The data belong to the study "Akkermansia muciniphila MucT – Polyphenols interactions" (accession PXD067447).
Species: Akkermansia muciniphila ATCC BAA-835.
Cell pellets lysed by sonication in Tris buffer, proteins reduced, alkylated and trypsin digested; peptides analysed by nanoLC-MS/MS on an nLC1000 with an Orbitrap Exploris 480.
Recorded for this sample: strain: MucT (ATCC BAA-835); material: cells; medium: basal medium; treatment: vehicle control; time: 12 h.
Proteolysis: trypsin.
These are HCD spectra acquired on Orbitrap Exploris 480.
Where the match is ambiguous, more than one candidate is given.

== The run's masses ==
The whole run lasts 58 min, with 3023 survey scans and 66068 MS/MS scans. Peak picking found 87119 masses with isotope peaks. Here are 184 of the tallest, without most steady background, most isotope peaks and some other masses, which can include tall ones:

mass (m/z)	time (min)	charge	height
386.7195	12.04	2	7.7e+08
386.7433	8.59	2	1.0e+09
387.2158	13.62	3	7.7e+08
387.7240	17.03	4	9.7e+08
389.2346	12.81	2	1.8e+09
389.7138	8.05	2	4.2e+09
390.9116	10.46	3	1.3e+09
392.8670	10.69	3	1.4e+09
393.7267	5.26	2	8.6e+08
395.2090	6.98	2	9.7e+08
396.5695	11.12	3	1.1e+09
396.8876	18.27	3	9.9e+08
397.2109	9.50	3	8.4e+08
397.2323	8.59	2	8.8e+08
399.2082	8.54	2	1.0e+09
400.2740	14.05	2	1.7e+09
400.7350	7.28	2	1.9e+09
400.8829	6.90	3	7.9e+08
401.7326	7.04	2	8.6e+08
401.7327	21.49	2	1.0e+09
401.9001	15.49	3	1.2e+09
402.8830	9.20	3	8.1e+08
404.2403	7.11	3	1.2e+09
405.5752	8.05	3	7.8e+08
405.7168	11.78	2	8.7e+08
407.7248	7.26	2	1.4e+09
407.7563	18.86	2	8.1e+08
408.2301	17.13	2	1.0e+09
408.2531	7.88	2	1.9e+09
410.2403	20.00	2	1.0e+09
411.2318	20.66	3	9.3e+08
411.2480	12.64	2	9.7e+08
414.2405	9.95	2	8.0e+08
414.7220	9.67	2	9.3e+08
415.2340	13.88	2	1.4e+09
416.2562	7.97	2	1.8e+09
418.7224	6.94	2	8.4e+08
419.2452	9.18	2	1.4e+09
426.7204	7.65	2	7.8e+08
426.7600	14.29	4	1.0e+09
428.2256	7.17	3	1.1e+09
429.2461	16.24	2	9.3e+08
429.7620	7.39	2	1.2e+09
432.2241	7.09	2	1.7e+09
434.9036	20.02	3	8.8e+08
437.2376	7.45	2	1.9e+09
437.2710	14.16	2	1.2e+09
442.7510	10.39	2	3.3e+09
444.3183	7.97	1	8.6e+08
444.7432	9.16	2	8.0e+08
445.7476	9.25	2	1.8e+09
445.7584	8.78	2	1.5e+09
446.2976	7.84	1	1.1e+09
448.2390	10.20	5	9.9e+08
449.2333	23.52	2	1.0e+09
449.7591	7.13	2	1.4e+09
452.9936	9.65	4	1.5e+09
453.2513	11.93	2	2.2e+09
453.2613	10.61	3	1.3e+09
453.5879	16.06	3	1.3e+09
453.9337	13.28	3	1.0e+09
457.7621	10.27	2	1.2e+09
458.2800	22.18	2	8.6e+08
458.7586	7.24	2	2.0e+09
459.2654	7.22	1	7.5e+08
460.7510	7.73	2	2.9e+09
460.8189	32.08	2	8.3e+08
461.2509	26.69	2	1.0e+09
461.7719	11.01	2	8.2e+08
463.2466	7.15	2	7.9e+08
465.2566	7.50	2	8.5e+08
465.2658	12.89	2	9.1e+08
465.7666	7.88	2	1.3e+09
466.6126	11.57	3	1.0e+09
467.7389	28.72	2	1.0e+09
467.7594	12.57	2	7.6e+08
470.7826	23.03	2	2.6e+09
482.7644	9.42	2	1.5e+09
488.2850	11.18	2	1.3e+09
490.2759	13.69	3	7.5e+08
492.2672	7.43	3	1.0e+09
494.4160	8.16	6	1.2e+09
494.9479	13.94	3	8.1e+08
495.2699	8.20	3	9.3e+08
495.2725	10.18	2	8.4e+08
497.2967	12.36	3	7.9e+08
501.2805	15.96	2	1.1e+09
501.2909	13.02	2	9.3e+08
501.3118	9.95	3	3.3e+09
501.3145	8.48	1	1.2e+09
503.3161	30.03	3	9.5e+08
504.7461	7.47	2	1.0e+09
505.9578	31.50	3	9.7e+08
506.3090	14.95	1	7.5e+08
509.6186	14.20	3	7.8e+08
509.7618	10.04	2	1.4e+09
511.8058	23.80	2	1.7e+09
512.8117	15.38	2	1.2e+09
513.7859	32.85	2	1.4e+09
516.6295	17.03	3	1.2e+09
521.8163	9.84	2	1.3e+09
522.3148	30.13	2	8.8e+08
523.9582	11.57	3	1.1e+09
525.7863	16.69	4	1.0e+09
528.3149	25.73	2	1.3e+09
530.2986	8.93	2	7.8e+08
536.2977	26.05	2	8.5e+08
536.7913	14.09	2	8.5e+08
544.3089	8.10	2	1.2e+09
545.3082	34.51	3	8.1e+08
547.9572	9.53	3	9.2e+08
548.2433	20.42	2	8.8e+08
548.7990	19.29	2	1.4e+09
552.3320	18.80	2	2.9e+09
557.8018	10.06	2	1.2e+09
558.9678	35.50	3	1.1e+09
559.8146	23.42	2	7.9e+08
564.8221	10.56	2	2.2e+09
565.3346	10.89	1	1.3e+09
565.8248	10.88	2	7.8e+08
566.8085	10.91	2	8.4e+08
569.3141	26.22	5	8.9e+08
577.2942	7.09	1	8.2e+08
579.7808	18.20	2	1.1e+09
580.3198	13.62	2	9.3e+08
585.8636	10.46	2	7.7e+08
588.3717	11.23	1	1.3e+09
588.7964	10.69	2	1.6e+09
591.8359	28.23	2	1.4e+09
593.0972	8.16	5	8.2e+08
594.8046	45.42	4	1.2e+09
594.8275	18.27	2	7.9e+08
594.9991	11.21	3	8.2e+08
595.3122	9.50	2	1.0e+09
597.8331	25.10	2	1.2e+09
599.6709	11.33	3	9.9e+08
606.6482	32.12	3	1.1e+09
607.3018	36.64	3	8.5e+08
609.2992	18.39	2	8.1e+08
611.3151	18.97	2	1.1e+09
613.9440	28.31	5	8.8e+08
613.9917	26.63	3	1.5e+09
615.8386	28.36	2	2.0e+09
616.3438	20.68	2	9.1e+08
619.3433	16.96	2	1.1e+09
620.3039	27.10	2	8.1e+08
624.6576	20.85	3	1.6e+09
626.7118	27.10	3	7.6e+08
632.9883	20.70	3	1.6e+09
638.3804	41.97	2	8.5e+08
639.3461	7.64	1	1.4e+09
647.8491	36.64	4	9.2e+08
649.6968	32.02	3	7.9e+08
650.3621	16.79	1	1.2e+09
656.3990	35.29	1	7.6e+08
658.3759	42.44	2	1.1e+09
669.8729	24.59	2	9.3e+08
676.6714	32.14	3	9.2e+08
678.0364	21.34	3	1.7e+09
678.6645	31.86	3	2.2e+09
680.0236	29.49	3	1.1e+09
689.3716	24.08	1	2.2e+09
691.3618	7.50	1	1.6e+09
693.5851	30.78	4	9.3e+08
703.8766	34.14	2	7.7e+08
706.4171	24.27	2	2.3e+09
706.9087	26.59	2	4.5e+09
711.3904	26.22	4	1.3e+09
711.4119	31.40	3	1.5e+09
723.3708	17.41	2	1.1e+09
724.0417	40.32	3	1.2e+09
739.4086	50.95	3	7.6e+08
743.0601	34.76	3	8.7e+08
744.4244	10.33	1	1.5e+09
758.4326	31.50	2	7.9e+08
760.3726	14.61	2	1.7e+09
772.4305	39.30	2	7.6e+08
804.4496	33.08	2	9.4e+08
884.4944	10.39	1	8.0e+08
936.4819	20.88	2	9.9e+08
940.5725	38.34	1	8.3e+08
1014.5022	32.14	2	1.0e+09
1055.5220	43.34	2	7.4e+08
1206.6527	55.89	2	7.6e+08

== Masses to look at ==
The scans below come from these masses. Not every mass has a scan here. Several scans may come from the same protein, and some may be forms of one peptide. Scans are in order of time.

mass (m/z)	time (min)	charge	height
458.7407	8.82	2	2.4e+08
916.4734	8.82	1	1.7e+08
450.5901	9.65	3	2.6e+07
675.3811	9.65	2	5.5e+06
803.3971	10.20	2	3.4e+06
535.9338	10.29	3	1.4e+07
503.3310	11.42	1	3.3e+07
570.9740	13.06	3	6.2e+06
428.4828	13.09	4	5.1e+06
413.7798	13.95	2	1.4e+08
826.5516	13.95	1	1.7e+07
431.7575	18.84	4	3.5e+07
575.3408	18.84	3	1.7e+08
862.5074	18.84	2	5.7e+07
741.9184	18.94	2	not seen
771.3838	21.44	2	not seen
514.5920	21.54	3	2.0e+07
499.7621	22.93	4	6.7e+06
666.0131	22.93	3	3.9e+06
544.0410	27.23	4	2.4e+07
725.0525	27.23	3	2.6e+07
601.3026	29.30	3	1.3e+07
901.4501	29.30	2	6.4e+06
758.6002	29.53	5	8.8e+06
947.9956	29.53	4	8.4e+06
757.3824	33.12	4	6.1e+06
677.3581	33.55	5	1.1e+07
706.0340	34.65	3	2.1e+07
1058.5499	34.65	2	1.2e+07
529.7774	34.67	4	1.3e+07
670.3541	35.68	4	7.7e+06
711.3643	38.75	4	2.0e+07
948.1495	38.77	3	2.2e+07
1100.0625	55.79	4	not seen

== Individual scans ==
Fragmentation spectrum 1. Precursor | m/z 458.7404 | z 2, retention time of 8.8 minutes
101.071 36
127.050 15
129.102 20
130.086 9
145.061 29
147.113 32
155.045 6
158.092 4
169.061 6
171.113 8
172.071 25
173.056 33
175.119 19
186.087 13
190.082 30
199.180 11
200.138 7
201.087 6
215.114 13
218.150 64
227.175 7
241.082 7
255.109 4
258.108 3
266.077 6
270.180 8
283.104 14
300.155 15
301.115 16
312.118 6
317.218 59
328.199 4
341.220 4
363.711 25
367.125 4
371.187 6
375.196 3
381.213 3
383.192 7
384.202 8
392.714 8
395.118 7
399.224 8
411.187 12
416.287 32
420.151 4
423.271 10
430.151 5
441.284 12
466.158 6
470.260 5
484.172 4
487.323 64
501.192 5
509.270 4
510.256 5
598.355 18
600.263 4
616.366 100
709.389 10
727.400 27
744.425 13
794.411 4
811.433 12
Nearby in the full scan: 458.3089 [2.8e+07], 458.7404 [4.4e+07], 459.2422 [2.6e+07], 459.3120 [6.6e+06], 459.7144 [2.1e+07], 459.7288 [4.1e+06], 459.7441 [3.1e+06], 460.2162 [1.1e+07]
Peptide matches: {"DGQEAVVAK": "very strong"}
Source protein: Fructose-bisphosphate aldolase (Amuc_0721, B2UQ23)
Annotation:
- 147.113: y1
- 218.150: y2
- 317.218: y3
- 416.287: y4
- 487.323: y5
- 616.366: y6
- 744.425: y7
- 173.056: b2
- 301.115: b3
- 501.192: b5
- 600.263: b6
- 129.102: y1-H2O
- 130.086: y1-NH3
- 200.138: y2-H2O
- 598.355: y6-H2O
- 727.400: y7-NH3
- 363.711: y7-H2O 2+
- 392.714: y8-NH3 2+
- 155.045: b2-H2O
- 283.104: b3-H2O
- 484.172: b5-NH3
- 145.061: a2
- 158.092: int. GQ-CO
- 171.113: int. AV
- 186.087: int. GQ
- 201.087: int. EA
- 258.108: int. QE
- 270.180: int. AVV
- 300.155: int. EAV
- 341.220: int. AVVA
- 399.224: int. EAVV
- 101.071: imm(Q)

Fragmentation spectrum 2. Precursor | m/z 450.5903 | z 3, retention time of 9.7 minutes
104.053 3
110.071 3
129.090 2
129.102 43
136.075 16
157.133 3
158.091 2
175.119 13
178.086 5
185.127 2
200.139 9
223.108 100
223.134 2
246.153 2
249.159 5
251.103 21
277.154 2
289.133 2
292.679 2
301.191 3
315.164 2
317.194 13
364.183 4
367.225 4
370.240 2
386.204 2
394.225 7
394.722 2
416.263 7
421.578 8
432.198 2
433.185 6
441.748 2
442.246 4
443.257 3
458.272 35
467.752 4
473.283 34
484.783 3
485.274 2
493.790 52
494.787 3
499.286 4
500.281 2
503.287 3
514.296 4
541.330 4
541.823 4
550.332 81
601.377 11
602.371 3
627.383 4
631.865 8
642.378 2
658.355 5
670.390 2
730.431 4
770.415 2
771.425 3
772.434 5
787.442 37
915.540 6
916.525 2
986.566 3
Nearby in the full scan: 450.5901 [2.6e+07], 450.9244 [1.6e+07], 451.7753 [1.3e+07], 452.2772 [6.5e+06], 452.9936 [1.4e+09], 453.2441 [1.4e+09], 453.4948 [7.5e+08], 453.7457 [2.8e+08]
Peptide matches: {"SYLAKGEKGVAAR": "very strong"}
Source protein: Fructose-bisphosphate aldolase (Amuc_0721, B2UQ23)
Annotation:
- 175.119: y1
- 246.153: y2
- 317.194: y3
- 416.263: y4
- 473.283: y5
- 601.377: y6
- 301.191: y6 2+
- 787.442: y8
- 394.225: y8 2+
- 915.540: y9
- 458.272: y9 2+
- 986.566: y10
- 493.790: y10 2+
- 550.332: y11 2+
- 367.225: y11 3+
- 631.865: y12 2+
- 421.578: y12 3+
- 251.103: b2
- 364.183: b3
- 467.752: b9 2+
- 158.091: y1-NH3
- 292.679: y6-NH3 2+
- 770.415: y8-NH3
- 484.783: y10-H2O 2+
- 485.274: y10-NH3 2+
- 541.330: y11-H2O 2+
- 541.823: y11-NH3 2+
- 223.108: a2
- 157.133: int. LA-CO
- 185.127: int. LA
- 200.139: int. AK
- 249.159: int. YL-CO
- 277.154: int. YL
- 315.164: int. KGE
- 386.204: int. AKGE
- 136.075: imm(Y)

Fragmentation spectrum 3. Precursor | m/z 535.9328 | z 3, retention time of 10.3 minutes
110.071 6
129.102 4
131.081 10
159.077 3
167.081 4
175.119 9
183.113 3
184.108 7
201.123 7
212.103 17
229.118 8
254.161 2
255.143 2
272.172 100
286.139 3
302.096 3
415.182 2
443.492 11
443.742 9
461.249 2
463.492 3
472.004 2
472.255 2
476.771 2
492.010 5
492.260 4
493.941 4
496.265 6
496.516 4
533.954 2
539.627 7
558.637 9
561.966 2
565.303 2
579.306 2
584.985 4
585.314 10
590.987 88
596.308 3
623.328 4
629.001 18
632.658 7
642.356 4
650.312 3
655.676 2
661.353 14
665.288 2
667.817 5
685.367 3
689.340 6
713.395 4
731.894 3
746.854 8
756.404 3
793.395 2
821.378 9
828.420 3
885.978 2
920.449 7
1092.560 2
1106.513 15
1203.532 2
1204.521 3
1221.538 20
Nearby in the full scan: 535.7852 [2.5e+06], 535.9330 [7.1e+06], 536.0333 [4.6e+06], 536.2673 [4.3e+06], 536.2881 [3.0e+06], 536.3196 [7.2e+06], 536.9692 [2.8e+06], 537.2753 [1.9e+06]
Peptide matches: {"IDGEVGNKKDYDPR": "very strong"}
Source protein: Fructose-bisphosphate aldolase (Amuc_0721, B2UQ23)
Annotation:
- 175.119: y1
- 272.172: y2
- 665.288: y5
- 596.308: y10 2+
- 689.340: y12 2+
- 746.854: y13 2+
- 229.118: b2
- 286.139: b3
- 415.182: b4
- 667.817: b12 2+
- 254.161: y2-H2O
- 255.143: y2-NH3
- 201.123: a2
- 302.096: int. DGE

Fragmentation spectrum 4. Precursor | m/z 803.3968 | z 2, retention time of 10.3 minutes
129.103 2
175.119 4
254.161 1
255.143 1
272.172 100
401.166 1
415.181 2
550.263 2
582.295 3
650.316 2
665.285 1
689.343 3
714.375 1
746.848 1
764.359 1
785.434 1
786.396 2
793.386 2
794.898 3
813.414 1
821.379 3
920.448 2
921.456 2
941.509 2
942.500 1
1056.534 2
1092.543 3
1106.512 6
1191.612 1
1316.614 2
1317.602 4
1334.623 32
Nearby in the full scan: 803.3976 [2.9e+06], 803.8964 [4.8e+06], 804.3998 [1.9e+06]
Same neutral mass as scan 3, in a different charge state and at about the same time. Shared peaks include that scan's b4, y1, y2, y5, y12 2+ and y13 2+.
Peptide matches: {"IDGEVGNKKDYDPR": "very strong"}
Source protein: Fructose-bisphosphate aldolase (Amuc_0721, B2UQ23)
Annotation:
- 175.119: y1
- 272.172: y2
- 550.263: y4
- 665.285: y5
- 793.386: y6
- 1092.543: y9
- 1191.612: y10
- 689.343: y12 2+
- 746.848: y13 2+
- 415.181: b4
- 813.414: b8
- 941.509: b9
- 1056.534: b10
- 1334.623: b12
- 254.161: y2-H2O
- 255.143: y2-NH3
- 1316.614: b12-H2O
- 1317.602: b12-NH3
- 401.166: int. DGEV

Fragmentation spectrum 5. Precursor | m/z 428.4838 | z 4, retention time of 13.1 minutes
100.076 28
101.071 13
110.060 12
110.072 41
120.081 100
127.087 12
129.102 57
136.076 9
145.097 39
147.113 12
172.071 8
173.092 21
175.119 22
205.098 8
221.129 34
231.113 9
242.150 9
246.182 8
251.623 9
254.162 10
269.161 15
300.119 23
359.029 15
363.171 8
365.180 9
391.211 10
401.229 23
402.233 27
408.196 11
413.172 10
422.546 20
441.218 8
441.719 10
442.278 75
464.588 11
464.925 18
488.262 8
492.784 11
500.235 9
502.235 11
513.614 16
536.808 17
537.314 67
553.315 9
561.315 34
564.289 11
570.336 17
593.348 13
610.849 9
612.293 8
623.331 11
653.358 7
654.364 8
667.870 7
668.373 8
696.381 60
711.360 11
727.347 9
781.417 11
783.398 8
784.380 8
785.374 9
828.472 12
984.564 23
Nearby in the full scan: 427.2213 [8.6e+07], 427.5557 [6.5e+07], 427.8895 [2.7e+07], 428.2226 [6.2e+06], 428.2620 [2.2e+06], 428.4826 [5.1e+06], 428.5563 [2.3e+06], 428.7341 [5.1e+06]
Peptide matches: {"ATFGNVHGVYKPGHVK": "very strong"}
Source protein: Fructose-bisphosphate aldolase (Amuc_0721, B2UQ23)
Annotation:
- 147.113: y1
- 246.182: y2
- 537.314: y5
- 269.161: y5 2+
- 828.472: y7
- 984.564: y9
- 492.784: y9 2+
- 561.315: y10 2+
- 610.849: y11 2+
- 667.870: y12 2+
- 696.381: y13 2+
- 464.588: y13 3+
- 513.614: y14 3+
- 173.092: b2
- 727.347: b7
- 784.380: b8
- 129.102: y1-H2O
- 145.097: a2
- 172.071: int. GN
- 205.098: int. FG
- 391.211: int. PGHV
- 110.072: imm(H)
- 120.081: imm(F)
- 136.076: imm(Y)
- 464.925: y13 3+ M+1
- 668.373: y12 2+ M+1

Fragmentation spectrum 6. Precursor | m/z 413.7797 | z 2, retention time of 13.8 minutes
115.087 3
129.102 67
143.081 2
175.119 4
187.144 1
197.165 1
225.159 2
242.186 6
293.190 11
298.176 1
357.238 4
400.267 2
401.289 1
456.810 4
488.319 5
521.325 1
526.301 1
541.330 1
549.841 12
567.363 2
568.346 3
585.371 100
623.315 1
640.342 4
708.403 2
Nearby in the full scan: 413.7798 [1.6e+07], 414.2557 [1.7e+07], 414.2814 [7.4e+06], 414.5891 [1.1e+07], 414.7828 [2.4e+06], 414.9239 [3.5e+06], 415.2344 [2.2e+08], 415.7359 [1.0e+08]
Peptide matches: {"LKPSILR": "strong"}
Source protein: Fructose-bisphosphate aldolase (Amuc_0721, B2UQ23)
Annotation:
- 175.119: y1
- 401.289: y3
- 488.319: y4
- 585.371: y5
- 293.190: y5 2+
- 357.238: y6 2+
- 242.186: b2
- 567.363: y5-H2O
- 568.346: y5-NH3
- 225.159: b2-NH3
- 298.176: int. PSI

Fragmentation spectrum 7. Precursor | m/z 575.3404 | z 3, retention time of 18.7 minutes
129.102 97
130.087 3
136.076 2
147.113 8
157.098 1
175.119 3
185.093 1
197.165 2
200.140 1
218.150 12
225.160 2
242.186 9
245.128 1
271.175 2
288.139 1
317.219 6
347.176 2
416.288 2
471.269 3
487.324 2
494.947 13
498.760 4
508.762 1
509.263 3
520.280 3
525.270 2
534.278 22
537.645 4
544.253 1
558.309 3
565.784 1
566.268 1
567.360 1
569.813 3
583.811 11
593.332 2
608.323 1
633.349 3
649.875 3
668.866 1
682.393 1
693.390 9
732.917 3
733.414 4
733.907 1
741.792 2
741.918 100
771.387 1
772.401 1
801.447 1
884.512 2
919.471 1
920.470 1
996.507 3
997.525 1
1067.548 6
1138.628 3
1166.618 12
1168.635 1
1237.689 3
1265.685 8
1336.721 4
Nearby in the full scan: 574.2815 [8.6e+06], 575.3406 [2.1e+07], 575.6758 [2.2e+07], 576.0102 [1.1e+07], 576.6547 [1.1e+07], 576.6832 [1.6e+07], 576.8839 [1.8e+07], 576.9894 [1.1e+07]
Relative to scan 1, the neutral mass is about 807.53 Da heavier. Shared peaks include that scan's y1, y2, y3, y4 and y5.
Peptide matches: {"LKPSILRDGQEAVVAK": "very strong"}
Source protein: Fructose-bisphosphate aldolase (Amuc_0721, B2UQ23)
Annotation:
- 147.113: y1
- 218.150: y2
- 317.219: y3
- 416.288: y4
- 487.324: y5
- 801.447: y8
- 593.332: y11 2+
- 649.875: y12 2+
- 693.390: y13 2+
- 741.918: y14 2+
- 494.947: y14 3+
- 537.645: y15 3+
- 242.186: b2
- 1237.689: b11
- 129.102: y1-H2O
- 130.087: y1-NH3
- 200.140: y2-H2O
- 1168.635: y11-NH3
- 732.917: y14-H2O 2+
- 225.160: b2-NH3
- 157.098: int. PS-CO
- 185.093: int. PS
- 567.360: int. PSILR
- 682.393: int. PSILRD
- 733.414: y14-H2O 2+ M+1

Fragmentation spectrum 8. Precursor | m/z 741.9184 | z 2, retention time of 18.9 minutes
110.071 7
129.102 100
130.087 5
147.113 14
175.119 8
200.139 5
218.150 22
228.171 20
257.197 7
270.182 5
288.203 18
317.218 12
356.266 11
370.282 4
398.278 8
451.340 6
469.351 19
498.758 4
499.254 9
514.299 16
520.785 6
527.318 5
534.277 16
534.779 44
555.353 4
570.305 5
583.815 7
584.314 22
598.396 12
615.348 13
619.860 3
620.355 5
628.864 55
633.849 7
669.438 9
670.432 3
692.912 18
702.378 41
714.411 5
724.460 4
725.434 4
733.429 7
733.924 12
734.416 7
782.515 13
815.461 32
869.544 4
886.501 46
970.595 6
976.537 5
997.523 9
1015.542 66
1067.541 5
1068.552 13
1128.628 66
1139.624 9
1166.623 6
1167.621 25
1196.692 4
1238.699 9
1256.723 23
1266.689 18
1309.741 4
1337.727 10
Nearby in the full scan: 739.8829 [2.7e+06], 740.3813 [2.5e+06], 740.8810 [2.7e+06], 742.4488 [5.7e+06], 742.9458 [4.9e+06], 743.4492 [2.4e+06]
Against scan 7, the neutral mass is about 241.18 Da lighter. The peaks in common include that scan's y1, y2 and y3.
Peptide matches: {"PSILRDGQEAVVAK": "moderate"}
Source protein: Fructose-bisphosphate aldolase (Amuc_0721, B2UQ23), if the peptide is right
Annotation:
- 147.113: y1
- 218.150: y2
- 317.218: y3
- 498.758: b9 2+
- 1067.541: b10
- 534.277: b10 2+
- 1166.623: b11
- 583.815: b11 2+
- 129.102: y1-H2O
- 130.087: y1-NH3
- 200.139: y2-H2O
- 398.278: y4-H2O
- 270.182: a3

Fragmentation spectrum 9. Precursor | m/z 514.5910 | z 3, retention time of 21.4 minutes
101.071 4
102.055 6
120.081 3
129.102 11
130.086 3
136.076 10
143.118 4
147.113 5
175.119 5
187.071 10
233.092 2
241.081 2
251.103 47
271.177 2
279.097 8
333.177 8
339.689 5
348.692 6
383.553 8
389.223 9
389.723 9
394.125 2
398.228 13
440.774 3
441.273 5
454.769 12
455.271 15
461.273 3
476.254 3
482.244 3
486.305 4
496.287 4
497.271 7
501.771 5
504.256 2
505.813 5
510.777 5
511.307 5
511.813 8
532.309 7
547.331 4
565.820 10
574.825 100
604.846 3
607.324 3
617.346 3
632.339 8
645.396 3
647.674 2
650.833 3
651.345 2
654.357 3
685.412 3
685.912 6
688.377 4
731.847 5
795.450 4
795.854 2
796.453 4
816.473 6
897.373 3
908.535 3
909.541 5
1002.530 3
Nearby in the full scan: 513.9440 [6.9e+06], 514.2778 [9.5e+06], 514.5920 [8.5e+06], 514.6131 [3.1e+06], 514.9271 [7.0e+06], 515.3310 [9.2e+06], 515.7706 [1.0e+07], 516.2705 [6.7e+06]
Peptide matches: {"DYDPRSYLAKGEK": "very strong"}
Source protein: Fructose-bisphosphate aldolase (Amuc_0721, B2UQ23)
Annotation:
- 147.113: y1
- 333.177: y3
- 461.273: y4
- 532.309: y5
- 645.396: y6
- 574.825: y10 2+
- 383.553: y10 3+
- 632.339: y11 2+
- 279.097: b2
- 394.125: b3
- 897.373: b7
- 129.102: y1-H2O
- 130.086: y1-NH3
- 565.820: y10-H2O 2+
- 251.103: a2
- 187.071: int. GE
- 504.256: int. PRSY
- 688.377: int. PRSYLA
- 102.055: imm(E)
- 136.076: imm(Y)

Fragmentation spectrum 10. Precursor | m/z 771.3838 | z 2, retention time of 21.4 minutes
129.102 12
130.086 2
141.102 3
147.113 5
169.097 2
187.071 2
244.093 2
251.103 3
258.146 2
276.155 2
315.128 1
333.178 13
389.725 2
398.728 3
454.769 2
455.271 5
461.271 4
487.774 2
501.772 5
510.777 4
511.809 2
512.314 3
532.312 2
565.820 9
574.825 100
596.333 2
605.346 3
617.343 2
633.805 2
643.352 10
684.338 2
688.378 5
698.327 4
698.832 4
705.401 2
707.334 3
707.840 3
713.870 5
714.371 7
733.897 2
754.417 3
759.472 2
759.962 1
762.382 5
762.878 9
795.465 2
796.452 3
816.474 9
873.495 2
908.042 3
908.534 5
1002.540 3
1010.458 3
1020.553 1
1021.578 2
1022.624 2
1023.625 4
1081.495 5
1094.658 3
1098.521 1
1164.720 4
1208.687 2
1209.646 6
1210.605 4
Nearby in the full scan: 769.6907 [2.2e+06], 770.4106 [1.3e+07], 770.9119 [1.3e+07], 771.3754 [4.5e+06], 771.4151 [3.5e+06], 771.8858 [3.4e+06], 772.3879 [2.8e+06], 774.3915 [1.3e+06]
Same neutral mass as scan 9, in a different charge state and at about the same time. The peaks in common include that scan's y1, y3, y4, y5 and y10 2+.
Peptide matches: {"DYDPRSYLAKGEK": "very strong"}
Source protein: Fructose-bisphosphate aldolase (Amuc_0721, B2UQ23)
Annotation:
- 147.113: y1
- 276.155: y2
- 333.178: y3
- 461.271: y4
- 532.312: y5
- 574.825: y10 2+
- 713.870: y12 2+
- 1010.458: b8
- 1081.495: b9
- 633.805: b11 2+
- 698.327: b12 2+
- 129.102: y1-H2O
- 130.086: y1-NH3
- 258.146: y2-H2O
- 565.820: y10-H2O 2+
- 251.103: a2
- 762.382: prec-H2O 2+
- 187.071: int. GE
- 617.343: int. PRSYL
- 688.378: int. PRSYLA
- 698.832: b12 2+ M+1
- 714.371: y12 2+ M+1
- 762.878: prec-H2O 2+ M+1

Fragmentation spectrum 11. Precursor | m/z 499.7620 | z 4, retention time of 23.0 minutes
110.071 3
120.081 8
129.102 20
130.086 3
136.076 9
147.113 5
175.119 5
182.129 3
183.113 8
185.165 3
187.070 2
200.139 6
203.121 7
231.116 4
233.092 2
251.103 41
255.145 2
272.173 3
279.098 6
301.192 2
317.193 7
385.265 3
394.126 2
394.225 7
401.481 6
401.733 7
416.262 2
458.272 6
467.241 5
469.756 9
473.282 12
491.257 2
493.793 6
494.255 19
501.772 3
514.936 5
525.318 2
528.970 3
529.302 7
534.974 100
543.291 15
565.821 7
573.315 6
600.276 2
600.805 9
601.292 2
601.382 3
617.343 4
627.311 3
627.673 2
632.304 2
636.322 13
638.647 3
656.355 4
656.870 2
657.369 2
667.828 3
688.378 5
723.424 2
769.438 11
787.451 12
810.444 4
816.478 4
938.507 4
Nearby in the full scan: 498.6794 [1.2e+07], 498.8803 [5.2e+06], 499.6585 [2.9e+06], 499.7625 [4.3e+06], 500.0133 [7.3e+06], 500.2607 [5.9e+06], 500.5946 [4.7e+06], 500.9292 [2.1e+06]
Compared with scan 9, the neutral mass is about 454.27 Da heavier. Shared peaks include that scan's b2 and b3. Moved by the same mass, divided by the ion's charge: that scan's y1 to 601.382 (y6 here), y3 to 787.451 (y8 here), y10 3+ to 534.974 (y15 3+ here).
Peptide matches: {"DYDPRSYLAKGEKGVAAR": "very strong"}
Source protein: Fructose-bisphosphate aldolase (Amuc_0721, B2UQ23)
Annotation:
- 175.119: y1
- 317.193: y3
- 416.262: y4
- 473.282: y5
- 601.382: y6
- 301.192: y6 2+
- 787.451: y8
- 394.225: y8 2+
- 458.272: y9 2+
- 493.793: y10 2+
- 534.974: y15 3+
- 401.481: y15 4+
- 573.315: y16 3+
- 627.673: y17 3+
- 279.098: b2
- 394.126: b3
- 769.438: y8-H2O
- 251.103: a2
- 187.070: int. GE
- 200.139: int. AK
- 617.343: int. PRSYL
- 688.378: int. PRSYLA
- 136.076: imm(Y)
- 401.733: y15 4+ M+1

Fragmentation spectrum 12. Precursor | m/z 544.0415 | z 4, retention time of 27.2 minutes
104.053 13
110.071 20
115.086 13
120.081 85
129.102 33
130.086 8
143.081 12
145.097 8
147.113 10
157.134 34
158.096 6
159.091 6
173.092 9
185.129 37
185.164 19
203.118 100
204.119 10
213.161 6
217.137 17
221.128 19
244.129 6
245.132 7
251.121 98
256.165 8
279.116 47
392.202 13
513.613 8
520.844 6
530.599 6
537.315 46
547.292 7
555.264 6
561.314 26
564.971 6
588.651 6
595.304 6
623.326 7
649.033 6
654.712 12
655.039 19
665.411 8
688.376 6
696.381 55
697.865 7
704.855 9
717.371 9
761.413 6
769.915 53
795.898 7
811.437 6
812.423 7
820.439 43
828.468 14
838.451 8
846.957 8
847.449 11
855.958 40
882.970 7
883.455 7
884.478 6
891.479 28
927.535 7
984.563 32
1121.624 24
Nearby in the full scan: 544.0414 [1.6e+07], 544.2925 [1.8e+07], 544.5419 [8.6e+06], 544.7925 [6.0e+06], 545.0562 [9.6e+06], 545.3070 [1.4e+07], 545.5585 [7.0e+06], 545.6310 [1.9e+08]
Relative to scan 5, this peptide measures about 462.23 Da heavier. The peaks in common include scan 5's y1, y5, y7, y9, y10 2+, y13 2+ and y14 3+.
Peptide matches: {"FMLAATFGNVHGVYKPGHVK": "very strong"}
Source protein: Fructose-bisphosphate aldolase (Amuc_0721, B2UQ23)
Annotation:
- 147.113: y1
- 537.315: y5
- 665.411: y6
- 828.468: y7
- 927.535: y8
- 984.563: y9
- 1121.624: y10
- 561.314: y10 2+
- 696.381: y13 2+
- 769.915: y14 2+
- 513.613: y14 3+
- 820.439: y15 2+
- 547.292: y15 3+
- 855.958: y16 2+
- 891.479: y17 2+
- 279.116: b2
- 392.202: b3
- 129.102: y1-H2O
- 130.086: y1-NH3
- 846.957: y16-H2O 2+
- 847.449: y16-NH3 2+
- 882.970: y17-NH3 2+
- 251.121: a2
- 115.086: int. AA-CO
- 143.081: int. AA
- 145.097: int. AT-CO
- 157.134: int. LA-CO
- 173.092: int. AT
- 185.129: int. LA
- 217.137: int. ML-CO
- 244.129: int. AAT
- 245.132: int. ML
- 256.165: int. LAA
- 104.053: imm(M)
- 110.071: imm(H)
- 120.081: imm(F)

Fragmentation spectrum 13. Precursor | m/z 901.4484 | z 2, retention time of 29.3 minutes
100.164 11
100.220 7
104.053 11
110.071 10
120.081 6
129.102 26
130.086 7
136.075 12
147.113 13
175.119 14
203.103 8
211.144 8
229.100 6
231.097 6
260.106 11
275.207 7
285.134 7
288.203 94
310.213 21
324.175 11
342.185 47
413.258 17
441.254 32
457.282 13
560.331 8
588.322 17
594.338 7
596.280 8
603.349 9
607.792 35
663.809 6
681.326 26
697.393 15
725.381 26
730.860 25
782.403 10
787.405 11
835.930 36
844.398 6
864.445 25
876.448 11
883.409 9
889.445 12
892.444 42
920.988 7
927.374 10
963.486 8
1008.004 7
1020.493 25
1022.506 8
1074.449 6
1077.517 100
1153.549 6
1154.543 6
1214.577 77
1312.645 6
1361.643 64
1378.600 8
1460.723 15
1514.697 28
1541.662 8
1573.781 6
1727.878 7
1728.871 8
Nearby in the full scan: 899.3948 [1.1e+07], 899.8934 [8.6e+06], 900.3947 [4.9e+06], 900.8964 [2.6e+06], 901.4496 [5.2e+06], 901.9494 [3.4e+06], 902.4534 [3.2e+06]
Peptide matches: {"MPLVFHGGSGSELSDIR": "very strong"}
Source protein: Fructose-bisphosphate aldolase (Amuc_0721, B2UQ23)
Annotation:
- 175.119: y1
- 288.203: y2
- 603.349: y5
- 876.448: y8
- 1020.493: y10
- 1077.517: y11
- 1214.577: y12
- 607.792: y12 2+
- 1361.643: y13
- 681.326: y13 2+
- 1460.723: y14
- 730.860: y14 2+
- 787.405: y15 2+
- 835.930: y16 2+
- 229.100: b2
- 342.185: b3
- 441.254: b4
- 588.322: b5
- 725.381: b6
- 782.403: b7
- 1312.645: b13
- 1514.697: b15
- 324.175: b3-H2O
- 413.258: a4
- 560.331: a5
- 892.444: prec-H2O 2+
- 211.144: int. PL
- 285.134: int. FH
- 310.213: int. PLV
- 457.282: int. PLVF
- 594.338: int. PLVFH
- 104.053: imm(M)
- 110.071: imm(H)
- 120.081: imm(F)

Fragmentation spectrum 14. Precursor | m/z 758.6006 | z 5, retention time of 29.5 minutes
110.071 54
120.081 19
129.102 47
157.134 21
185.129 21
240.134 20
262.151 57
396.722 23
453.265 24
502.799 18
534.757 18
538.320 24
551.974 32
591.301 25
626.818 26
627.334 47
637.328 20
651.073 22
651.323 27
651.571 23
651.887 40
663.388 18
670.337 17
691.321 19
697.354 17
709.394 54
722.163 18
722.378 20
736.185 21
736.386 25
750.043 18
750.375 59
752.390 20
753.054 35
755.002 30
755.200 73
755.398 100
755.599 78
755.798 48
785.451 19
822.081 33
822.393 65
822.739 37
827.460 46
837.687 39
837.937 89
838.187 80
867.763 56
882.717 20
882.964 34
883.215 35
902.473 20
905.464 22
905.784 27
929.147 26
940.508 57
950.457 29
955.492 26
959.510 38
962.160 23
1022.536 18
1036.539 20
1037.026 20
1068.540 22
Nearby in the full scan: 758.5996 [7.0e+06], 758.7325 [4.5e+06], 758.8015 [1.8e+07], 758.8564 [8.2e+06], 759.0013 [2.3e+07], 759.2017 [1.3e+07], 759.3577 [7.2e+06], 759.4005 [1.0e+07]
Peptide matches: {"LAEKHNVLVALHTDHCQPEHVDTFLRPLIAESR": "strong"}
Source protein: Fructose-bisphosphate aldolase (Amuc_0721, B2UQ23)
Annotation:
- 262.151: y2
- 785.451: y7
- 651.887: y11 2+
- 709.394: y12 2+
- 827.460: y14 2+
- 551.974: y14 3+
- 940.508: y16 2+
- 627.334: y16 3+
- 750.043: y19 3+
- 822.081: y21 3+
- 867.763: y22 3+
- 905.464: y23 3+
- 929.147: y24 3+
- 962.160: y25 3+
- 185.129: b2
- 396.722: b7 2+
- 453.265: b8 2+
- 502.799: b9 2+
- 538.320: b10 2+
- 663.388: b12 2+
- 955.492: b17 2+
- 637.328: b17 3+
- 1068.540: b19 2+
- 882.964: y15-H2O 2+
- 157.134: a2
- 755.002: prec-H2O 5+
- 755.200: prec-NH3 5+
- 110.071: imm(H)
- 120.081: imm(F)
- 755.398: prec-NH3 5+ M+1
- 755.599: prec-NH3 5+ M+2
- 755.798: prec-NH3 5+ M+3

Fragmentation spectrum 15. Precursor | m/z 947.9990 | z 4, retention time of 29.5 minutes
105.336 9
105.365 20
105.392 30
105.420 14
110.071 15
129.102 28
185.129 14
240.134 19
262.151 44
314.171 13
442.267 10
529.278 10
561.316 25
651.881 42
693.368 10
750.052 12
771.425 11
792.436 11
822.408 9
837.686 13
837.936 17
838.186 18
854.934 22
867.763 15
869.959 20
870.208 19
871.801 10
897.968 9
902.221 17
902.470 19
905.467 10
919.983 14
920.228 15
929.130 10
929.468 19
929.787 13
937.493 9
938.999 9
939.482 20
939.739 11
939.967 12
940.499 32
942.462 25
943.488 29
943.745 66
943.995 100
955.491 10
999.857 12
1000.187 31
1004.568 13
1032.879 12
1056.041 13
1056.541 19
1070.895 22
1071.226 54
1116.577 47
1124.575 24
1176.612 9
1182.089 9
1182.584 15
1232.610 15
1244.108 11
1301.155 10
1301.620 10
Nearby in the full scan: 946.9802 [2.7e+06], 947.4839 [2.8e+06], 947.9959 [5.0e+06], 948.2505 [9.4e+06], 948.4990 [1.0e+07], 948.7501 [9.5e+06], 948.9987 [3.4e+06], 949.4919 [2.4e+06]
Same neutral mass as scan 14, in a different charge state and at about the same time. The peaks in common include scan 14's b17 2+, y2, y11 2+, y16 2+, y19 3+, y22 3+, y23 3+ and y24 3+.
Peptide matches: {"LAEKHNVLVALHTDHCQPEHVDTFLRPLIAESR": "very strong"}
Source protein: Fructose-bisphosphate aldolase (Amuc_0721, B2UQ23)
Annotation:
- 262.151: y2
- 651.881: y11 2+
- 940.499: y16 2+
- 1056.041: y18 2+
- 1124.575: y19 2+
- 750.052: y19 3+
- 1182.089: y20 2+
- 1232.610: y21 2+
- 1301.155: y22 2+
- 867.763: y22 3+
- 905.467: y23 3+
- 929.130: y24 3+
- 999.857: y26 3+
- 1032.879: y27 3+
- 1070.895: y28 3+
- 1116.577: y29 3+
- 185.129: b2
- 314.171: b3
- 442.267: b4
- 693.368: b6
- 792.436: b7
- 771.425: b14 2+
- 955.491: b17 2+
- 1244.108: b22 2+
- 1176.612: b31 3+
- 561.316: b5-H2O
- 943.488: prec-H2O 4+
- 943.745: prec-NH3 4+
- 110.071: imm(H)
- 929.468: y24 3+ M+1
- 943.995: prec-NH3 4+ M+1
- 1000.187: y26 3+ M+1
- 1056.541: y18 2+ M+1
- 1071.226: y28 3+ M+1
- 1182.584: y20 2+ M+1

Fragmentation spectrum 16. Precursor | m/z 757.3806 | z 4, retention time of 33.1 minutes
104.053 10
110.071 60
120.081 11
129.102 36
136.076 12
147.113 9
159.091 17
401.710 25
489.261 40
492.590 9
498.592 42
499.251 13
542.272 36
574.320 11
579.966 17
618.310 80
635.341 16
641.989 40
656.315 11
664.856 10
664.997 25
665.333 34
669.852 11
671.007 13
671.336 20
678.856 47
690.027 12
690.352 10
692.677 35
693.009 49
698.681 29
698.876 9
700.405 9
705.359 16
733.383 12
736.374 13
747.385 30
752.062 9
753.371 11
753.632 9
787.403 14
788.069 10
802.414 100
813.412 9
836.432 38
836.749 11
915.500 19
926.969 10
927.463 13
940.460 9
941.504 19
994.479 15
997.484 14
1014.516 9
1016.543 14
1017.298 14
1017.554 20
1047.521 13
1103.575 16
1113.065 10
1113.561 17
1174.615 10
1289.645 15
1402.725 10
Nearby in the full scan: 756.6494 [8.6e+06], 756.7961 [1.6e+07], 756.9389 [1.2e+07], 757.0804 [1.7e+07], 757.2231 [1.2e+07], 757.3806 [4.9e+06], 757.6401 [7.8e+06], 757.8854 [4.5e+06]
Peptide matches: {"RVERGEAPLFNSHMLDASTLPMAENLK": "strong"}
Source protein: Fructose-bisphosphate aldolase (Amuc_0721, B2UQ23)
Annotation:
- 147.113: y1
- 574.320: y5
- 705.359: y6
- 802.414: y7
- 401.710: y7 2+
- 915.500: y8
- 1016.543: y9
- 1103.575: y10
- 1174.615: y11
- 1289.645: y12
- 1402.725: y13
- 635.341: b11 2+
- 678.856: b12 2+
- 747.385: b13 2+
- 498.592: b13 3+
- 542.272: b14 3+
- 579.966: b15 3+
- 926.969: b16 2+
- 618.310: b16 3+
- 641.989: b17 3+
- 1113.065: b20 2+
- 129.102: y1-H2O
- 120.081: b2-NH3 2+
- 669.852: b12-H2O 2+
- 997.484: b18-NH3 2+
- 1047.521: b19-H2O 2+
- 104.053: imm(M)
- 110.071: imm(H)
- 927.463: b16 2+ M+1
- 1113.561: b20 2+ M+1

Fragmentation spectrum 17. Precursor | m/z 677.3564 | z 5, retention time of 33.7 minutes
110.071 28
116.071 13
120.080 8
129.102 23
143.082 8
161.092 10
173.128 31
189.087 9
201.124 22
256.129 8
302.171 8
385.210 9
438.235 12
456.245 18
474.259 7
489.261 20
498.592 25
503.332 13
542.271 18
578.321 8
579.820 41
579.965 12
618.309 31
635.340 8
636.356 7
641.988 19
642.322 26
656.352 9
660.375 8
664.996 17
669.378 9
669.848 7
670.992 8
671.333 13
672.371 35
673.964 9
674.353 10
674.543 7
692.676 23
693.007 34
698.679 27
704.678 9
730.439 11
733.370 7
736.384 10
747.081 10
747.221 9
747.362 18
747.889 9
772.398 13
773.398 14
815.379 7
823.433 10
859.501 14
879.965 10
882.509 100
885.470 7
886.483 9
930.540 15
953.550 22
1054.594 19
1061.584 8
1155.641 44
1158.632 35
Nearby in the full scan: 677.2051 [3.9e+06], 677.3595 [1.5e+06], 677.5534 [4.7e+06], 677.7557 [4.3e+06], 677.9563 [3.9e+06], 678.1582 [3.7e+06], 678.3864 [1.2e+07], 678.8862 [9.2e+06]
Relative to scan 16, this peptide measures about 356.25 Da heavier. Recurring here: scan 16's b11 2+, b13 3+, b14 3+, b15 3+, b16 3+ and b17 3+.
Peptide matches: {"RVERGEAPLFNSHMLDASTLPMAENLKLSR": "strong"}
Source protein: Fructose-bisphosphate aldolase (Amuc_0721, B2UQ23)
Annotation:
- 503.332: y4
- 859.501: y7
- 930.540: y8
- 1061.584: y9
- 1158.632: y10
- 579.820: y10 2+
- 636.356: y11 2+
- 823.433: y15 2+
- 879.965: y16 2+
- 1155.641: b10
- 578.321: b10 2+
- 635.340: b11 2+
- 498.592: b13 3+
- 542.271: b14 3+
- 579.965: b15 3+
- 618.309: b16 3+
- 641.988: b17 3+
- 670.992: b18 3+
- 704.678: b19 3+
- 120.080: b2-NH3 2+
- 669.848: b12-H2O 2+
- 302.171: int. STL
- 110.071: imm(H)
- 642.322: b17 3+ M+1
- 671.333: b18 3+ M+1

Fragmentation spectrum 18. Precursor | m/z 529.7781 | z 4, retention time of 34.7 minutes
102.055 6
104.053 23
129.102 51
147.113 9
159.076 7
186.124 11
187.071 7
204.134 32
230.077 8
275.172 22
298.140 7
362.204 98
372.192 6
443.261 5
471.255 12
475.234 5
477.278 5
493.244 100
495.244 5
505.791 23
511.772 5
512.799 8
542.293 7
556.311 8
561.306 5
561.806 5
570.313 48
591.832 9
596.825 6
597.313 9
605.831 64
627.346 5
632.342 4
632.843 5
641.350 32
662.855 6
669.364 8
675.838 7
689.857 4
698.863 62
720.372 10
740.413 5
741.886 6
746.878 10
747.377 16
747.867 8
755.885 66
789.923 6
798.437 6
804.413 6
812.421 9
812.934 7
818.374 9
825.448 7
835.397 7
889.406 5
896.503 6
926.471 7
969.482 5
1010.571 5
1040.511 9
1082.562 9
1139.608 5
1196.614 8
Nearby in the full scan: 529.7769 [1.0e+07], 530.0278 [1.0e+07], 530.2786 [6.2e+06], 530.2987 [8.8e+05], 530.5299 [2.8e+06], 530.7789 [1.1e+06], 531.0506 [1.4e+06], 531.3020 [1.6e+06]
Peptide matches: {"GEKGVAARLQEAADNLMSAGK": "very strong"}
Source protein: Fructose-bisphosphate aldolase (Amuc_0721, B2UQ23)
Annotation:
- 147.113: y1
- 204.134: y2
- 275.172: y3
- 362.204: y4
- 493.244: y5
- 720.372: y7
- 835.397: y8
- 187.071: b2
- 372.192: b4
- 471.255: b5
- 542.293: b6
- 1010.571: b10
- 505.791: b10 2+
- 1139.608: b11
- 570.313: b11 2+
- 605.831: b12 2+
- 641.350: b13 2+
- 698.863: b14 2+
- 755.885: b15 2+
- 812.421: b16 2+
- 129.102: y1-H2O
- 186.124: y2-H2O
- 475.234: y5-H2O
- 818.374: y8-NH3
- 889.406: y9-NH3
- 298.140: b3-NH3
- 561.306: b11-H2O 2+
- 596.825: b12-H2O 2+
- 597.313: b12-NH3 2+
- 632.342: b13-H2O 2+
- 689.857: b14-H2O 2+
- 746.878: b15-H2O 2+
- 747.377: b15-NH3 2+
- 159.076: a2
- 443.261: a5
- 230.077: int. DN
- 102.055: imm(E)
- 104.053: imm(M)
- 561.806: b11-H2O 2+ M+1
- 632.843: b13-H2O 2+ M+1

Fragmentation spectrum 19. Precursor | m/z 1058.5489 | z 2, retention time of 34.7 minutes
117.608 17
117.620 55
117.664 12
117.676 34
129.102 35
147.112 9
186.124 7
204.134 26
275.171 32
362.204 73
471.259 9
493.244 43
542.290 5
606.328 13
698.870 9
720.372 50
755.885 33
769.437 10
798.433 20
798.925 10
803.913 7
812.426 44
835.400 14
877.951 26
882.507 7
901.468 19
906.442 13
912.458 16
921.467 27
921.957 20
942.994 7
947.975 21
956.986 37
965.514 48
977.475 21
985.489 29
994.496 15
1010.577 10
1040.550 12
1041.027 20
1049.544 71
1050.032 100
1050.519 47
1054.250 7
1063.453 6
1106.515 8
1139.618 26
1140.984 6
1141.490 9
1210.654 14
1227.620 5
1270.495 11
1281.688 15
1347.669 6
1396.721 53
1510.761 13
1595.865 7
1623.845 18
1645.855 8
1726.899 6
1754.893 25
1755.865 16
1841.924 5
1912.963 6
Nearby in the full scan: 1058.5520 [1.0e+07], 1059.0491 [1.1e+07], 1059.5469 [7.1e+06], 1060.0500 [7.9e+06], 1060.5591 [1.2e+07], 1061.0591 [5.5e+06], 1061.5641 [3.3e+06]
Same neutral mass as scan 18, in a different charge state and at about the same time. Recurring here: scan 18's b16 2+, y1, y2, y3, y4, y5, y7 and y8.
Peptide matches: {"GEKGVAARLQEAADNLMSAGK": "very strong"}
Source protein: Fructose-bisphosphate aldolase (Amuc_0721, B2UQ23)
Annotation:
- 147.112: y1
- 204.134: y2
- 275.171: y3
- 362.204: y4
- 493.244: y5
- 606.328: y6
- 720.372: y7
- 835.400: y8
- 906.442: y9
- 977.475: y10
- 1106.515: y11
- 1347.669: y13
- 901.468: y18 2+
- 965.514: y19 2+
- 471.259: b5
- 542.290: b6
- 769.437: b8
- 882.507: b9
- 1010.577: b10
- 1139.618: b11
- 1210.654: b12
- 1281.688: b13
- 1396.721: b14
- 698.870: b14 2+
- 1510.761: b15
- 755.885: b15 2+
- 1623.845: b16
- 812.426: b16 2+
- 1754.893: b17
- 877.951: b17 2+
- 1841.924: b18
- 921.467: b18 2+
- 1912.963: b19
- 956.986: b19 2+
- 985.489: b20 2+
- 129.102: y1-H2O
- 186.124: y2-H2O
- 1726.899: y17-H2O
- 803.913: b16-NH3 2+
- 912.458: b18-H2O 2+
- 947.975: b19-H2O 2+
- 1049.544: prec-H2O 2+
- 1050.032: prec-NH3 2+

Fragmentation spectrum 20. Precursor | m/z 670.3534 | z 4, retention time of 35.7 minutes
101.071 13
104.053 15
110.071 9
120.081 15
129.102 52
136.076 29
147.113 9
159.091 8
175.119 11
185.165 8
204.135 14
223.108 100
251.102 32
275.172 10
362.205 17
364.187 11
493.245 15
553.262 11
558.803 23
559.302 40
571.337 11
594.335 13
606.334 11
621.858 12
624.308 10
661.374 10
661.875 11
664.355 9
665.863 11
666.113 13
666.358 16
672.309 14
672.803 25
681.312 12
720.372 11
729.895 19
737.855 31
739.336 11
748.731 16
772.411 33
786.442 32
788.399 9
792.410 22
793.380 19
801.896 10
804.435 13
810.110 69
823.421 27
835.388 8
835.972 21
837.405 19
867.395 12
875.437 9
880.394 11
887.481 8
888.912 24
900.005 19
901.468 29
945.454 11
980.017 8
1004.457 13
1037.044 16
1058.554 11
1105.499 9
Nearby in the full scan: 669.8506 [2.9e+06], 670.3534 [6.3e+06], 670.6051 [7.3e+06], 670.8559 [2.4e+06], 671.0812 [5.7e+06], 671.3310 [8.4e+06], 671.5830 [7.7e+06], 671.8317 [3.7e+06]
Against scan 18, this peptide measures about 562.30 Da heavier. Recurring here: that scan's y1, y2, y3, y4, y5 and y7. Moved by the same mass, divided by the ion's charge: scan 18's b14 2+ to 980.017 (b19 2+ here), b15 2+ to 1037.044 (b20 2+ here).
Peptide matches: {"SYLAKGEKGVAARLQEAADNLMSAGK": "very strong"}
Source protein: Fructose-bisphosphate aldolase (Amuc_0721, B2UQ23)
Annotation:
- 147.113: y1
- 204.135: y2
- 275.172: y3
- 362.205: y4
- 493.245: y5
- 606.334: y6
- 720.372: y7
- 823.421: y16 2+
- 901.468: y18 2+
- 1058.554: y21 2+
- 748.731: y22 3+
- 772.411: y23 3+
- 810.110: y24 3+
- 251.102: b2
- 364.187: b3
- 980.017: b19 2+
- 1037.044: b20 2+
- 129.102: y1-H2O
- 223.108: a2
- 101.071: imm(Q)
- 104.053: imm(M)
- 136.076: imm(Y)
Probable second peptide in the scan: YMKGLAQLCAQIQQTHQDASGSFR, charge 4, m/z 671.08; its peaks: y1 175.119, y6 624.308, y7 739.336, b7 792.410, y8 867.395, y9 1004.457, y10 1105.499

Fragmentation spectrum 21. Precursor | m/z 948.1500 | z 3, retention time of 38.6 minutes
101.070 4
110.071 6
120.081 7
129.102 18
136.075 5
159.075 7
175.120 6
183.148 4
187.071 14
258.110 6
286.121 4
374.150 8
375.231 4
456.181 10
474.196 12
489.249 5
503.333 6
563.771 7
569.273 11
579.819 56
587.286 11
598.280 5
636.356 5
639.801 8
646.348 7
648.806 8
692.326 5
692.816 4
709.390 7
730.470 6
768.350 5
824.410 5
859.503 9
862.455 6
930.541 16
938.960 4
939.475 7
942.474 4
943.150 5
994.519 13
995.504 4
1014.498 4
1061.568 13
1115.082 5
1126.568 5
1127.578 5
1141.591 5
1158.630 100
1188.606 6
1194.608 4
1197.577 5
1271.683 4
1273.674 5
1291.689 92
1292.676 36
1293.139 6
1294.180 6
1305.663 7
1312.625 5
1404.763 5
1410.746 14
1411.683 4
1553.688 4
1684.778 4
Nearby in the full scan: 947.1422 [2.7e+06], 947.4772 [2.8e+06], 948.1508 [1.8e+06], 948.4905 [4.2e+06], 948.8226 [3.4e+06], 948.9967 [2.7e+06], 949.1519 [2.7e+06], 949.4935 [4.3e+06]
Against scan 17, this peptide measures about 540.32 Da lighter. Shared peaks include that scan's y4, y7, y8, y9, y10, y10 2+ and y11 2+.
Peptide matches: {"GEAPLFNSHMLDASTLPMAENLKLSR": "very strong"}
Source protein: Fructose-bisphosphate aldolase (Amuc_0721, B2UQ23)
Annotation:
- 175.120: y1
- 375.231: y3
- 503.333: y4
- 730.470: y6
- 859.503: y7
- 930.541: y8
- 1061.568: y9
- 1158.630: y10
- 579.819: y10 2+
- 636.356: y11 2+
- 862.455: y23 3+
- 187.071: b2
- 258.110: b3
- 1197.577: b11
- 1312.625: b12
- 692.326: b13 2+
- 1684.778: b16
- 1141.591: y10-NH3
- 1553.688: b15-H2O
- 159.075: a2
- 942.474: prec-NH3 3+
- 110.071: imm(H)
- 120.081: imm(F)

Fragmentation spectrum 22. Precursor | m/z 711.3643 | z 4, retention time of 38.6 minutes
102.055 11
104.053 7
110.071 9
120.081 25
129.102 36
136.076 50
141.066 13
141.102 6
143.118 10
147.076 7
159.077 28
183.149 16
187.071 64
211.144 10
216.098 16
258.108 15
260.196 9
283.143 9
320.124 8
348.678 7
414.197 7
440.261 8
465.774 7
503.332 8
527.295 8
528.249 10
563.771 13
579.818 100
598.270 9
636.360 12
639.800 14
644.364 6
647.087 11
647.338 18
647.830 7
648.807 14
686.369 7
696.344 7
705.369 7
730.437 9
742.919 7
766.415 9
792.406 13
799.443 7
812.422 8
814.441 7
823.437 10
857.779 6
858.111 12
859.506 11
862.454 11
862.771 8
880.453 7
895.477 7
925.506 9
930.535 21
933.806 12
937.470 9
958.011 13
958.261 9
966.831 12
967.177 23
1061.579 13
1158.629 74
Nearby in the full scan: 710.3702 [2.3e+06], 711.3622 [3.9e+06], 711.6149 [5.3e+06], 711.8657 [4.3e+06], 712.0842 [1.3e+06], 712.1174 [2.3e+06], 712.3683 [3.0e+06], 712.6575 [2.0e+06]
Same neutral mass as scan 21, in a different charge state and at about the same time. Recurring here: that scan's y4, y7, y8, y9, y10, y10 2+, y11 2+ and y23 3+.
Peptide matches: {"GEAPLFNSHMLDASTLPMAENLKLSR": "strong"}
Source protein: Fructose-bisphosphate aldolase (Amuc_0721, B2UQ23)
Annotation:
- 503.332: y4
- 859.506: y7
- 930.535: y8
- 465.774: y8 2+
- 1061.579: y9
- 1158.629: y10
- 579.818: y10 2+
- 636.360: y11 2+
- 823.437: y15 2+
- 705.369: y19 3+
- 792.406: y21 3+
- 862.454: y23 3+
- 647.087: y23 4+
- 187.071: b2
- 258.108: b3
- 814.441: y15-H2O 2+
- 159.077: a2
- 183.149: int. PL-CO
- 211.144: int. PL
- 696.344: int. PLFNSH
- 102.055: imm(E)
- 104.053: imm(M)
- 110.071: imm(H)
- 120.081: imm(F)
- 647.338: y23 4+ M+1

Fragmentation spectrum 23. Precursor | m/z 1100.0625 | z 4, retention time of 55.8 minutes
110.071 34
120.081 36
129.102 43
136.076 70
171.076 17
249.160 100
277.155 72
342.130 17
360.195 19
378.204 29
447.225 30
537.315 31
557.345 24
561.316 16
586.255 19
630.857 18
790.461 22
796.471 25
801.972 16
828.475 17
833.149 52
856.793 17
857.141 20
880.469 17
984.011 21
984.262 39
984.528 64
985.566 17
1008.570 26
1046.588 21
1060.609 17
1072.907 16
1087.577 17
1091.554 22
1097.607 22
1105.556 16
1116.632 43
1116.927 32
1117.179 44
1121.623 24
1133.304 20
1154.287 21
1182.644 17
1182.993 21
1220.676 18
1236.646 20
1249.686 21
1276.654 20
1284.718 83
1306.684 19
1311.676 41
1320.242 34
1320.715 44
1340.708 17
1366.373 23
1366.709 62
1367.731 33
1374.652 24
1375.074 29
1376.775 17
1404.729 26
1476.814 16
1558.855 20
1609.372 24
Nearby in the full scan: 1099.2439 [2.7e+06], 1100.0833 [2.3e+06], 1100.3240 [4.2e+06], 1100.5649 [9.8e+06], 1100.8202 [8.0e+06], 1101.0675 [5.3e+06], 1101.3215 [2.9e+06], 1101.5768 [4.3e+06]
Compared with scan 12, the neutral mass is about 2224.08 Da heavier. The peaks in common include that scan's y5, y7, y10 and y10 2+.
Peptide matches: {"LYTSPEDMLMTYEALAPLGKFMLAATFGNVHGVYKPGHVK": "strong"}
Source protein: Fructose-bisphosphate aldolase (Amuc_0721, B2UQ23)
Annotation:
- 537.315: y5
- 828.475: y7
- 1121.623: y10
- 561.316: y10 2+
- 1220.676: y11
- 1284.718: y24 2+
- 856.793: y24 3+
- 1320.242: y25 2+
- 880.469: y25 3+
- 1376.775: y26 2+
- 1476.814: y28 2+
- 1072.907: y30 3+
- 1154.287: y32 3+
- 1311.676: y36 3+
- 277.155: b2
- 378.204: b3
- 129.102: y1-H2O
- 360.195: b3-H2O
- 447.225: b4-H2O
- 249.160: a2
- 342.130: int. PED
- 586.255: int. PEDML
- 110.071: imm(H)
- 120.081: imm(F)
- 136.076: imm(Y)

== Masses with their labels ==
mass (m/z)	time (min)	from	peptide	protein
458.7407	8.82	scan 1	DGQEAVVAK	Fructose-bisphosphate aldolase (B2UQ23)
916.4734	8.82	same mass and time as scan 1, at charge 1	DGQEAVVAK	Fructose-bisphosphate aldolase (B2UQ23)
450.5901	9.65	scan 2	SYLAKGEKGVAAR	Fructose-bisphosphate aldolase (B2UQ23)
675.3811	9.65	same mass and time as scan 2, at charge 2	SYLAKGEKGVAAR	Fructose-bisphosphate aldolase (B2UQ23)
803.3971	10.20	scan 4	IDGEVGNKKDYDPR	Fructose-bisphosphate aldolase (B2UQ23)
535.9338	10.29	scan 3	IDGEVGNKKDYDPR	Fructose-bisphosphate aldolase (B2UQ23)
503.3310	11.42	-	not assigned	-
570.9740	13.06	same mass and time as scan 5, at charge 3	ATFGNVHGVYKPGHVK	Fructose-bisphosphate aldolase (B2UQ23)
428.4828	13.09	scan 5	ATFGNVHGVYKPGHVK	Fructose-bisphosphate aldolase (B2UQ23)
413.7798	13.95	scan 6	LKPSILR	Fructose-bisphosphate aldolase (B2UQ23)
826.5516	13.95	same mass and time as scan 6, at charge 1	LKPSILR	Fructose-bisphosphate aldolase (B2UQ23)
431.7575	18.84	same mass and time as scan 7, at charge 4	LKPSILRDGQEAVVAK	Fructose-bisphosphate aldolase (B2UQ23)
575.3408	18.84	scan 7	LKPSILRDGQEAVVAK	Fructose-bisphosphate aldolase (B2UQ23)
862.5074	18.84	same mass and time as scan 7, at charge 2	LKPSILRDGQEAVVAK	Fructose-bisphosphate aldolase (B2UQ23)
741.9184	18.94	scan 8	PSILRDGQEAVVAK (uncertain)	Fructose-bisphosphate aldolase (B2UQ23), if the peptide is right
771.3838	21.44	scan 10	DYDPRSYLAKGEK	Fructose-bisphosphate aldolase (B2UQ23)
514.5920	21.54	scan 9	DYDPRSYLAKGEK	Fructose-bisphosphate aldolase (B2UQ23)
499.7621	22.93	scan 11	DYDPRSYLAKGEKGVAAR	Fructose-bisphosphate aldolase (B2UQ23)
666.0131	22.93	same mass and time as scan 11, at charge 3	DYDPRSYLAKGEKGVAAR	Fructose-bisphosphate aldolase (B2UQ23)
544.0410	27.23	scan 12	FMLAATFGNVHGVYKPGHVK	Fructose-bisphosphate aldolase (B2UQ23)
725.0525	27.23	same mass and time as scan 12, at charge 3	FMLAATFGNVHGVYKPGHVK	Fructose-bisphosphate aldolase (B2UQ23)
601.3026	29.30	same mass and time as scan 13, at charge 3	MPLVFHGGSGSELSDIR	Fructose-bisphosphate aldolase (B2UQ23)
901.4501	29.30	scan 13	MPLVFHGGSGSELSDIR	Fructose-bisphosphate aldolase (B2UQ23)
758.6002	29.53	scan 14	LAEKHNVLVALHTDHCQPEHVDTFLRPLIAESR	Fructose-bisphosphate aldolase (B2UQ23)
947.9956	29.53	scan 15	LAEKHNVLVALHTDHCQPEHVDTFLRPLIAESR	Fructose-bisphosphate aldolase (B2UQ23)
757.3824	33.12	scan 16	RVERGEAPLFNSHMLDASTLPMAENLK	Fructose-bisphosphate aldolase (B2UQ23)
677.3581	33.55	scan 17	RVERGEAPLFNSHMLDASTLPMAENLKLSR	Fructose-bisphosphate aldolase (B2UQ23)
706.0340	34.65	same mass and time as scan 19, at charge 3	GEKGVAARLQEAADNLMSAGK	Fructose-bisphosphate aldolase (B2UQ23)
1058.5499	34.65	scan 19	GEKGVAARLQEAADNLMSAGK	Fructose-bisphosphate aldolase (B2UQ23)
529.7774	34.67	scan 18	GEKGVAARLQEAADNLMSAGK	Fructose-bisphosphate aldolase (B2UQ23)
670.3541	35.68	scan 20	SYLAKGEKGVAARLQEAADNLMSAGK	Fructose-bisphosphate aldolase (B2UQ23)
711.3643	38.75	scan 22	GEAPLFNSHMLDASTLPMAENLKLSR	Fructose-bisphosphate aldolase (B2UQ23)
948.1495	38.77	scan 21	GEAPLFNSHMLDASTLPMAENLKLSR	Fructose-bisphosphate aldolase (B2UQ23)
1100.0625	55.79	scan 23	LYTSPEDMLMTYEALAPLGKFMLAATFGNVHGVYKPGHVK	Fructose-bisphosphate aldolase (B2UQ23)

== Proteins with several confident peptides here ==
- Scans 1, 2, 3, 4, 5, 6, 7, 9, 10, 11, 12, 13, 14, 15, 16, 17, 18, 19, 20, 21, 22 and 23: 17 peptides of Fructose-bisphosphate aldolase (Amuc_0721, B2UQ23). These scans cover residues 82-114, 116-145, 182-237, 244-260 and 298-337 of its 343 residues. Scan 8 may belong here too.